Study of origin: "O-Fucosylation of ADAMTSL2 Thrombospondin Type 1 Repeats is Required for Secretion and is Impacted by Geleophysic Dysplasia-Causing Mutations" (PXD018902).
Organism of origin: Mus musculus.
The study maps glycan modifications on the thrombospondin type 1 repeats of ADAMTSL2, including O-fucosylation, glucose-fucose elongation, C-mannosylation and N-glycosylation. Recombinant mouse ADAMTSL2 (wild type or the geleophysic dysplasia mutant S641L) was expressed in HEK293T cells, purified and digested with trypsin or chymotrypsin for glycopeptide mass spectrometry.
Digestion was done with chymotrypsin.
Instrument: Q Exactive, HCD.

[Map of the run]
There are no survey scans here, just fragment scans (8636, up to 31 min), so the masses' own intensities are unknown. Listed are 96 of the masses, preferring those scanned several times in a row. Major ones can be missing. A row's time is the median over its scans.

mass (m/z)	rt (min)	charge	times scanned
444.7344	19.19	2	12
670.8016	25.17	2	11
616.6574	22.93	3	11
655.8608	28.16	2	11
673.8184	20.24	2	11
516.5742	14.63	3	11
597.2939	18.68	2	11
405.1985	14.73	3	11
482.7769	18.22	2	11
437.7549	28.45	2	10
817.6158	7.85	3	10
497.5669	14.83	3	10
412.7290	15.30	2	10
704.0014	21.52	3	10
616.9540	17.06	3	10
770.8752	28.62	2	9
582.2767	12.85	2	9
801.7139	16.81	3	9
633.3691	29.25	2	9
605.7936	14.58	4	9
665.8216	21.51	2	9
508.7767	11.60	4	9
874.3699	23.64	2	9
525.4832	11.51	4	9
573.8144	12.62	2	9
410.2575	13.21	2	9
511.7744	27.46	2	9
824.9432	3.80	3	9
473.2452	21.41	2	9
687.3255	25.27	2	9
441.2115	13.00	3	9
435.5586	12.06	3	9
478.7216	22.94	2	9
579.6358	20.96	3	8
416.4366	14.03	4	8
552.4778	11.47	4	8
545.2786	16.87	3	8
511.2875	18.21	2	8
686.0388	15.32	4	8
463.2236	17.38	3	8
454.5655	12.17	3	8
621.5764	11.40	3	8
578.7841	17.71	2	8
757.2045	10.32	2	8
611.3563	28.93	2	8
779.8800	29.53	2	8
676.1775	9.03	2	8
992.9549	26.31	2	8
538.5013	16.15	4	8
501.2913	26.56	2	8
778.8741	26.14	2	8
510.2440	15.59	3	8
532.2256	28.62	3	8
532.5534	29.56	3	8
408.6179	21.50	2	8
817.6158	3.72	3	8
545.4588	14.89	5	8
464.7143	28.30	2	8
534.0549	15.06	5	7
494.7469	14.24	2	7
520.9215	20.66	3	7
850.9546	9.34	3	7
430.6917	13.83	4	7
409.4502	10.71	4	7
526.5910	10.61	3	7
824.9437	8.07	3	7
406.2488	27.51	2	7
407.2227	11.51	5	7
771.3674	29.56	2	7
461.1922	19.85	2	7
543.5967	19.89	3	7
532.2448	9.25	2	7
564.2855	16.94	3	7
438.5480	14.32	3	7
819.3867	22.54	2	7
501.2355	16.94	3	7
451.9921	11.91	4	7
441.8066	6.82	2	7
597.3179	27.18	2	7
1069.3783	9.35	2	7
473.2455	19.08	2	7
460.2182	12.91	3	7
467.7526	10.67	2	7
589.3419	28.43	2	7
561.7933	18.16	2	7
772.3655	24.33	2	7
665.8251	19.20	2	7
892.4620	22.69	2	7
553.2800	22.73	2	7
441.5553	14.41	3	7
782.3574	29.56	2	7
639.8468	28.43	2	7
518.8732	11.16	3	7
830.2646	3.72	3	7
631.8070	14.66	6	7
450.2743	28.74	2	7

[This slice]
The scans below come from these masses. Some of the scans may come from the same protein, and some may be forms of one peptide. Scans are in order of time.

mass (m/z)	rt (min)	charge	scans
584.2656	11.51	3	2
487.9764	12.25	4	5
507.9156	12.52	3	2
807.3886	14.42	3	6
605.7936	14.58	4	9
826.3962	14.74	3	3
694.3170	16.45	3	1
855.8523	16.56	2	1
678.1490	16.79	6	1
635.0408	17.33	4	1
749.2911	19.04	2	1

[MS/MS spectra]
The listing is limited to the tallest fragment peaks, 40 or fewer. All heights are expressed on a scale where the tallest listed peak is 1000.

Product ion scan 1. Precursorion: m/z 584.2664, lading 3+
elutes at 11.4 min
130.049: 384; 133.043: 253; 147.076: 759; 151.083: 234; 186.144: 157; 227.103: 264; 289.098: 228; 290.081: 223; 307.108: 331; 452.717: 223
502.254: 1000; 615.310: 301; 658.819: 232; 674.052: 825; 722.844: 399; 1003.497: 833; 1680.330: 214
Potential peptides:
* C(cam)KTSDGRVVPESQC(cam)Q (confidence 90%)
Peak labels: 147.076 y(1) | 307.108 y(2) | 452.717 b(8)(2+) | 1003.497 b(9) | 502.254 b(9)(2+) | 615.310 b(11)(2+) | 658.819 b(12)(2+) | 722.844 b(13)(2+) | 130.049 y(1)-17 | 289.098 y(2)-18 | 290.081 y(2)-17 | 133.043 a(1) | 227.103 int. PE

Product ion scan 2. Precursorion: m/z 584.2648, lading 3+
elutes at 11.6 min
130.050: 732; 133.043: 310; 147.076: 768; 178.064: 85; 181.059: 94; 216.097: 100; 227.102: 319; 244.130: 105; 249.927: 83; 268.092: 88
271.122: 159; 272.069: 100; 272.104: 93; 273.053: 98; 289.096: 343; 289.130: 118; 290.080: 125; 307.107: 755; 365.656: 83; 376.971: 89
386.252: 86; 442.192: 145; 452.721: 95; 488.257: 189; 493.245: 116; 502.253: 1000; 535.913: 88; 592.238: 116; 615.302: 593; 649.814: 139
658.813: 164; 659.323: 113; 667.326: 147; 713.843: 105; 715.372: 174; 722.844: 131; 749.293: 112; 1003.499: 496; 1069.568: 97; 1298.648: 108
The same precursor as scan 1 and at about the same time. Shared peaks include that scan's b(8)(2+), b(9), b(9)(2+), b(11)(2+), b(12)(2+), b(13)(2+), y(1) and y(2).
Potential peptides:
* C(cam)KTSDGRVVPESQC(cam)Q (confidence 99%)
Peak labels: 147.076 y(1) | 307.107 y(2) | 289.130 b(2) | 592.238 b(5) | 452.721 b(8)(2+) | 1003.499 b(9) | 502.253 b(9)(2+) | 615.302 b(11)(2+) | 658.813 b(12)(2+) | 722.844 b(13)(2+) | 130.050 y(1)-17 | 289.096 y(2)-18 | 290.080 y(2)-17 | 271.122 b(2)-18 | 272.104 b(2)-17 | 493.245 b(9)-18(2+) | 649.814 b(12)-18(2+) | 713.843 b(13)-18(2+) | 133.043 a(1) | 216.097 int. SQ | 227.102 int. PE | 442.192 int. PESQ

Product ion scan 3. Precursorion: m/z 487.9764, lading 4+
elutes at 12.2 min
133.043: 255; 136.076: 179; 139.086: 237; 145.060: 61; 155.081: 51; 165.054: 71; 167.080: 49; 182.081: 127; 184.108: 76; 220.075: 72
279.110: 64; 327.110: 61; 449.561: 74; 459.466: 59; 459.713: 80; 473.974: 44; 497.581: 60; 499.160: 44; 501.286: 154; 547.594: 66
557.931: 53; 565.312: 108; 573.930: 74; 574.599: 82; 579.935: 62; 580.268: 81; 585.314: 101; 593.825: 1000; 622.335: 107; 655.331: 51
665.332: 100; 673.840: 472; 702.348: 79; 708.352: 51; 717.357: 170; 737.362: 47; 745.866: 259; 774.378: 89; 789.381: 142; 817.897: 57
Potential peptides:
* (cam)-GPC(cam)SGSC(cam)GQGRTIRHVY (confidence 65%)
Peak labels: 182.081 y(1) | 501.286 y(8)(2+) | 565.312 y(9)(2+) | 593.825 y(10)(2+) | 673.840 y(11)(2+) | 449.561 y(11)(3+) | 717.357 y(12)(2+) | 745.866 y(13)(2+) | 497.581 y(13)(3+) | 789.381 y(14)(2+) | 579.935 y(15)(3+) | 459.466 y(16)(4+) | 585.314 y(10)-17(2+) | 665.332 y(11)-17(2+) | 708.352 y(12)-18(2+) | 737.362 y(13)-17(2+) | 184.108 a(2) | 145.060 int. SG | 133.043 C(cam) immonium | 136.076 Y immonium | 459.713 y(16)(4+) iso1 | 580.268 y(15)(3+) iso1

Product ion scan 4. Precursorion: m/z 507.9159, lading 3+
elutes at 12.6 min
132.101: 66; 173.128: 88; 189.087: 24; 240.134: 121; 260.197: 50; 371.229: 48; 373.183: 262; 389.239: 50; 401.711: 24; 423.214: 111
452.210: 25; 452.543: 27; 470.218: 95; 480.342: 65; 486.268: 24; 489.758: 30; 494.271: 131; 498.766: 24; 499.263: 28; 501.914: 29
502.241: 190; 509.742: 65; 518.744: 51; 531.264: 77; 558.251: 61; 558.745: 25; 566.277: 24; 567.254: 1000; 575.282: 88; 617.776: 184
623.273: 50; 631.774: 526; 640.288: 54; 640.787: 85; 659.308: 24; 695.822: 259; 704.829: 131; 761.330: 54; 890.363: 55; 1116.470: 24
Potential peptides:
* TRDIRC(cam)SEDEKL (confidence 99%)
Peak labels: 132.101 y(1) | 260.197 y(2) | 389.239 y(3) | 518.744 y(8)(2+) | 575.282 y(9)(2+) | 373.183 b(3) | 486.268 b(4) | 509.742 b(8)(2+) | 567.254 b(9)(2+) | 631.774 b(10)(2+) | 695.822 b(11)(2+) | 371.229 y(3)-18 | 566.277 y(9)-18(2+) | 1116.470 b(9)-17 | 558.251 b(9)-18(2+) | 558.745 b(9)-17(2+) | 501.914 p-18(3+) | 502.241 p-17(3+)

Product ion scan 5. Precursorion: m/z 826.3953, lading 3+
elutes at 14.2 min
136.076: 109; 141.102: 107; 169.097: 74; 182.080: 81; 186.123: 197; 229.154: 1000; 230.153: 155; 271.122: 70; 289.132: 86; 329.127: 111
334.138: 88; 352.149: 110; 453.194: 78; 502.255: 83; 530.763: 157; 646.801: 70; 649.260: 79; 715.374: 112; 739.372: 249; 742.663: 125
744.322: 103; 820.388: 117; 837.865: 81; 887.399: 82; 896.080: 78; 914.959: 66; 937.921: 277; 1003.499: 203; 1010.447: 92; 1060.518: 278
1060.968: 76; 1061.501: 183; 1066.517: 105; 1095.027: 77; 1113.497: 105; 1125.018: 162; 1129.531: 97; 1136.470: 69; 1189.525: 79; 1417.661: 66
Potential peptides:
* C(cam)KTSD(cam)GRVVPESQC(cam)QTETKPL (confidence 20%)
* C(cam)K(cam)TSDGRVVPESQC(cam)QTETKPL (confidence 5%)
Localization is not certain.
Peak labels for the first candidate: 229.154 y(2) | 1417.661 y(12) | 914.959 y(16)(2+) | 1095.027 y(19)(2+) | 289.132 b(2) | 649.260 b(5) | 1060.518 b(9) | 530.763 b(9)(2+) | 1010.447 b(17)(2+) | 1060.968 b(18)(2+) | 1125.018 b(19)(2+) | 271.122 b(2)-18 | 820.388 p-18(3+)

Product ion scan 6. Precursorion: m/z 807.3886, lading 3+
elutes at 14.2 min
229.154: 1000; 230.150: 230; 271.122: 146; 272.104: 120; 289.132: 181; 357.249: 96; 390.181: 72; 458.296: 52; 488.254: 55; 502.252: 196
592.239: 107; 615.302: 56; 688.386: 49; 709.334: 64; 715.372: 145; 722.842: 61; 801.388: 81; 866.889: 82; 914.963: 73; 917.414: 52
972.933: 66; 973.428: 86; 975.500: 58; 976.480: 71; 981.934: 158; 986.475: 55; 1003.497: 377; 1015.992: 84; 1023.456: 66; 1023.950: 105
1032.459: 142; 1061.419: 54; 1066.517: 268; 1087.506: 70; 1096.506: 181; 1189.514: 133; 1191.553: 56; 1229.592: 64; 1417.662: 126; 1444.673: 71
Relative to scan 1, the neutral mass is about 669.37 Da heavier. Shared peaks include that scan's b(9), b(9)(2+), b(11)(2+) and b(13)(2+). Moved by the same mass: scan 1's y(2) to 976.480 (y(8) here).
Potential peptides:
* C(cam)KTSDGRVVPESQC(cam)QTETKPL (confidence 99%)
Peak labels: 229.154 y(2) | 357.249 y(3) | 458.296 y(4) | 688.386 y(6) | 976.480 y(8) | 1417.662 y(12) | 709.334 y(12)(2+) | 914.963 y(16)(2+) | 1015.992 y(18)(2+) | 1066.517 y(19)(2+) | 289.132 b(2) | 390.181 b(3) | 592.239 b(5) | 1003.497 b(9) | 502.252 b(9)(2+) | 1229.592 b(11) | 615.302 b(11)(2+) | 1444.673 b(13) | 722.842 b(13)(2+) | 866.889 b(15)(2+) | 917.414 b(16)(2+) | 981.934 b(17)(2+) | 1032.459 b(18)(2+) | 1096.506 b(19)(2+) | 1087.506 y(9)-17 | 271.122 b(2)-18 | 272.104 b(2)-17 | 986.475 b(9)-17 | 972.933 b(17)-18(2+) | 973.428 b(17)-17(2+) | 1023.456 b(18)-18(2+) | 1023.950 b(18)-17(2+) | 975.500 a(9) | 801.388 p-18(3+) | 230.150 int. KT

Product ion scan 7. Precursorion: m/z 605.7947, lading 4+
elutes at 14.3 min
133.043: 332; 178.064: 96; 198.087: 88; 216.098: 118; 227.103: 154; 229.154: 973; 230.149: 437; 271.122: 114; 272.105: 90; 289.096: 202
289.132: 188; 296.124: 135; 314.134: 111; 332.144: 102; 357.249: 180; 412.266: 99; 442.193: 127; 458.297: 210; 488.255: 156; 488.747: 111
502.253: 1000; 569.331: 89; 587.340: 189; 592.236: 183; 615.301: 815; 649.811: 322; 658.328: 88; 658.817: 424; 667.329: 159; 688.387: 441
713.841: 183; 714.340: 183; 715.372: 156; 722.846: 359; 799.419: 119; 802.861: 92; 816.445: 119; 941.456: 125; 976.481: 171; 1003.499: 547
Same neutral mass as scan 6, in a different charge state and at about the same time. The peaks in common include that scan's b(9)(2+), b(11)(2+), b(13)(2+), y(2), y(3), y(4), y(6) and y(8).
Potential peptides:
* C(cam)KTSDGRVVPESQC(cam)QTETKPL (confidence 99%)
Peak labels: 229.154 y(2) | 357.249 y(3) | 458.297 y(4) | 587.340 y(5) | 688.387 y(6) | 816.445 y(7) | 976.481 y(8) | 289.132 b(2) | 592.236 b(5) | 1003.499 b(9) | 502.253 b(9)(2+) | 615.301 b(11)(2+) | 658.817 b(12)(2+) | 722.846 b(13)(2+) | 802.861 b(14)(2+) | 569.331 y(5)-18 | 799.419 y(7)-17 | 271.122 b(2)-18 | 272.105 b(2)-17 | 649.811 b(12)-18(2+) | 713.841 b(13)-18(2+) | 133.043 a(1) | 198.087 int. SQ-18 | 216.098 int. SQ | 227.103 int. PE | 230.149 int. KT | 289.096 int. QC(cam) | 296.124 int. PES-18 | 314.134 int. PES | 332.144 int. TET | 412.266 int. GRVV | 442.193 int. PESQ | 714.340 b(13)-18(2+) iso1

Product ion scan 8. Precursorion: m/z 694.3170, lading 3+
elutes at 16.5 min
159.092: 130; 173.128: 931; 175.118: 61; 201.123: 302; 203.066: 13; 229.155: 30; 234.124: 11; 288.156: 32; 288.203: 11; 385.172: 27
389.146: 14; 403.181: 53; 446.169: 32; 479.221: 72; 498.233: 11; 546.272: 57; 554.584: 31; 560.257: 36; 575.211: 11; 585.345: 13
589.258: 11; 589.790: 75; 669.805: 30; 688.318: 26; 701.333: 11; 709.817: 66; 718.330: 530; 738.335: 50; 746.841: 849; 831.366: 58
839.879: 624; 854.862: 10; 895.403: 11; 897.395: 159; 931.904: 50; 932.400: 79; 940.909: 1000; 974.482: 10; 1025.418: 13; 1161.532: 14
Potential peptides:
* TVSDWGPC(cam)SGSC(cam)GQGRTIR (confidence 99%)
Peak labels: 175.118 y(1) | 288.203 y(2) | 546.272 y(10)(2+) | 589.790 y(11)(2+) | 669.805 y(12)(2+) | 718.330 y(13)(2+) | 746.841 y(14)(2+) | 839.879 y(15)(2+) | 897.395 y(16)(2+) | 940.909 y(17)(2+) | 201.123 b(2) | 288.156 b(3) | 403.181 b(4) | 589.258 b(5) | 585.345 y(5)-17 | 1161.532 y(11)-17 | 709.817 y(13)-17(2+) | 738.335 y(14)-17(2+) | 831.366 y(15)-17(2+) | 931.904 y(17)-18(2+) | 932.400 y(17)-17(2+) | 385.172 b(4)-18 | 173.128 a(2) | 688.318 p-18(3+) | 203.066 int. SD | 389.146 int. SDW | 446.169 int. SDWG | 159.092 W immonium

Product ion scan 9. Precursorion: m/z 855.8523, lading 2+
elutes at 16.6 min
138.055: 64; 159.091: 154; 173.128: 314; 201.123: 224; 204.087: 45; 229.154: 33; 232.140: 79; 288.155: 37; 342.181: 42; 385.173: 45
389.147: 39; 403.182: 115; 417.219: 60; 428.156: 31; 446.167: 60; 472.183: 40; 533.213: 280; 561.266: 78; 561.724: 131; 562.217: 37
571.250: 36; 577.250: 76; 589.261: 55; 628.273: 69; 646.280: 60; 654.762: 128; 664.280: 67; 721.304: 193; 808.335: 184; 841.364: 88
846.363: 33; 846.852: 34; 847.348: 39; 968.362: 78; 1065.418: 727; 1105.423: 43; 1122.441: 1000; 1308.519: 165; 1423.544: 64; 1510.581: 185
Relative to scan 8, the neutral mass is about 370.24 Da lighter. The peaks in common include that scan's b(2), b(3), b(4) and b(5). Shifted by that mass, divided by the ion's charge: scan 8's y(13)(2+) to 533.213 (y(10)(2+) here), y(14)(2+) to 561.724 (y(11)(2+) here), y(15)(2+) to 654.762 (y(12)(2+) here).
Potential peptides:
* TVSDWGPC(cam)SGSC(cam)GQGR (confidence 99%)
Peak labels: 232.140 y(2) | 417.219 y(4) | 577.250 y(5) | 664.280 y(6) | 721.304 y(7) | 808.335 y(8) | 968.362 y(9) | 1065.418 y(10) | 533.213 y(10)(2+) | 1122.441 y(11) | 561.724 y(11)(2+) | 1308.519 y(12) | 654.762 y(12)(2+) | 1423.544 y(13) | 1510.581 y(14) | 201.123 b(2) | 288.155 b(3) | 403.182 b(4) | 589.261 b(5) | 646.280 b(6) | 1105.423 y(11)-17 | 385.173 b(4)-18 | 571.250 b(5)-18 | 628.273 b(6)-18 | 173.128 a(2) | 561.266 a(5) | 846.852 p-18(2+) | 389.147 int. SDW | 446.167 int. SDWG | 159.091 W immonium | 847.348 p-18(2+) iso1

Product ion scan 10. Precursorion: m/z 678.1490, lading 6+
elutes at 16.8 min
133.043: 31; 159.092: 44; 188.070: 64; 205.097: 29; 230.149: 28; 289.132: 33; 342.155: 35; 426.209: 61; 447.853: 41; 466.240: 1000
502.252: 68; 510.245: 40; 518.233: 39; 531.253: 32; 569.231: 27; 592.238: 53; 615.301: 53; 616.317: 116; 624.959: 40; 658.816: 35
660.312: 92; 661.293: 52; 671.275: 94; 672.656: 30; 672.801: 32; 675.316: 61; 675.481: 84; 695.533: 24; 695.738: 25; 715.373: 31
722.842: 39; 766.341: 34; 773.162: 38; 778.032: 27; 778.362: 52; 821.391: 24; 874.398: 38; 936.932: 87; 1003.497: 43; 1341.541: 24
Relative to scan 7, this peptide measures about 1643.70 Da heavier. Recurring here: scan 7's b(2), b(5), b(9), b(9)(2+), b(11)(2+), b(12)(2+) and b(13)(2+).
Potential peptides:
* C(cam)KTSDGRVVPESQC(cam)QTETKPLAIHPC(cam)GDKNC(cam)PAHW (confidence 90%)
Peak labels: 205.097 y(1) | 342.155 y(2) | 510.245 y(4) | 1341.541 y(11) | 671.275 y(11)(2+) | 447.853 y(11)(3+) | 936.932 y(16)(2+) | 624.959 y(16)(3+) | 778.032 y(20)(3+) | 289.132 b(2) | 592.238 b(5) | 1003.497 b(9) | 502.252 b(9)(2+) | 615.301 b(11)(2+) | 658.816 b(12)(2+) | 722.842 b(13)(2+) | 133.043 a(1) | 675.316 p-17(6+) | 159.092 W immonium | 675.481 p-17(6+) iso1 | 778.362 y(20)(3+) iso1

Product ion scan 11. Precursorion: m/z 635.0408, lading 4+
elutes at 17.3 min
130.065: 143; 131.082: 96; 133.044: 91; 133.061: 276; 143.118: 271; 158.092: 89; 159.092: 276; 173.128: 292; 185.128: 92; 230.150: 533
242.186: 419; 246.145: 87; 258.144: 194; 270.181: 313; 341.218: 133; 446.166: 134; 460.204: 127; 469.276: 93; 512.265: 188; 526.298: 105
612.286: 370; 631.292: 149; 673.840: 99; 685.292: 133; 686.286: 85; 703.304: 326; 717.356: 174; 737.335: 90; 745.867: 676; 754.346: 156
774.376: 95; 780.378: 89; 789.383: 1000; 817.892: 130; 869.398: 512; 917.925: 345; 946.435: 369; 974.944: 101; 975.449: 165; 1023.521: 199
Potential peptides:
* (cam)-TVSDWGPC(cam)SGSC(cam)GQGRTIRHVY (confidence 35%)
Peak labels: 673.840 y(11)(2+) | 717.356 y(12)(2+) | 745.867 y(13)(2+) | 789.383 y(14)(2+) | 869.398 y(15)(2+) | 917.925 y(16)(2+) | 612.286 y(16)(3+) | 946.435 y(17)(2+) | 631.292 y(17)(3+) | 258.144 b(2) | 460.204 b(4) | 703.304 b(6) | 780.378 y(14)-18(2+) | 685.292 b(6)-18 | 131.082 a(1) | 230.150 a(2) | 446.166 int. SDWG | 133.044 C(cam) immonium | 159.092 W immonium

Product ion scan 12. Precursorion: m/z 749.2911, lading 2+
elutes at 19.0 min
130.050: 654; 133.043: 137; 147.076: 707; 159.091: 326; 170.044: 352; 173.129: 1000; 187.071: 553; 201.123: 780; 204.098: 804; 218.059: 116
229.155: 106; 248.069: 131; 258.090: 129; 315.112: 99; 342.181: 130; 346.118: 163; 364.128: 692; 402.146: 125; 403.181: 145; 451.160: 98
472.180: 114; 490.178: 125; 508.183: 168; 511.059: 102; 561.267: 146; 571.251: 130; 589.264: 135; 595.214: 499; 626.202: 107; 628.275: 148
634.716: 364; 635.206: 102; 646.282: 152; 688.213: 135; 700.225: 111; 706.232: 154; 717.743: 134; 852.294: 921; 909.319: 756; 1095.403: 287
Relative to scan 9, the neutral mass is about 213.12 Da lighter. Shared peaks include scan 9's b(2), b(4), b(5) and b(6). Moved by the same mass: that scan's y(4) to 204.098 (y(2) here), y(5) to 364.128 (y(3) here), y(6) to 451.160 (y(4) here), y(7) to 508.183 (y(5) here), y(8) to 595.214 (y(6) here).
Potential peptides:
* TVSDWGPC(cam)SGSC(cam)GQ (confidence 99%)
Peak labels: 147.076 y(1) | 204.098 y(2) | 364.128 y(3) | 451.160 y(4) | 508.183 y(5) | 595.214 y(6) | 852.294 y(8) | 909.319 y(9) | 1095.403 y(10) | 201.123 b(2) | 403.181 b(4) | 589.264 b(5) | 646.282 b(6) | 130.050 y(1)-17 | 187.071 y(2)-17 | 346.118 y(3)-18 | 490.178 y(5)-18 | 571.251 b(5)-18 | 628.275 b(6)-18 | 173.129 a(2) | 561.267 a(5) | 218.059 int. C(cam)G | 248.069 int. C(cam)S | 258.090 int. PC(cam) | 315.112 int. GPC(cam) | 402.146 int. GPC(cam)S | 133.043 C(cam) immonium | 159.091 W immonium

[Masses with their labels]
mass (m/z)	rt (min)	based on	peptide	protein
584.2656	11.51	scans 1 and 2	C(cam)KTSDGRVVPESQC(cam)Q	Adamtsl2
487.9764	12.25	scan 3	(cam)-GPC(cam)SGSC(cam)GQGRTIRHVY (uncertain)	Adamtsl2, if the peptide is right
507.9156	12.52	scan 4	TRDIRC(cam)SEDEKL	Adamtsl2
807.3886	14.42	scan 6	C(cam)KTSDGRVVPESQC(cam)QTETKPL	Adamtsl2
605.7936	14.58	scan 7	C(cam)KTSDGRVVPESQC(cam)QTETKPL	Adamtsl2
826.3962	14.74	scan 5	C(cam)KTSD(cam)GRVVPESQC(cam)QTETKPL (only a guess)	Adamtsl2, if the peptide is right
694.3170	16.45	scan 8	TVSDWGPC(cam)SGSC(cam)GQGRTIR	Adamtsl2
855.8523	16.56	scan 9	TVSDWGPC(cam)SGSC(cam)GQGR	Adamtsl2
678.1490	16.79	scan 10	C(cam)KTSDGRVVPESQC(cam)QTETKPLAIHPC(cam)GDKNC(cam)PAHW	Adamtsl2
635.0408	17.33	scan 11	(cam)-TVSDWGPC(cam)SGSC(cam)GQGRTIRHVY (only a guess)	Adamtsl2, if the peptide is right
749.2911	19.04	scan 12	TVSDWGPC(cam)SGSC(cam)GQ	Adamtsl2

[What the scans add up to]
- Scans 1, 2, 4, 6, 7, 8, 9, 10 and 12: 7 peptides of ADAMTS-like protein 2 (Adamtsl2, Q7TSK7). These scans cover residues 714-725, 748-766 and 770-804 of its 957 residues. Scans 3, 5 and 11 may belong here too.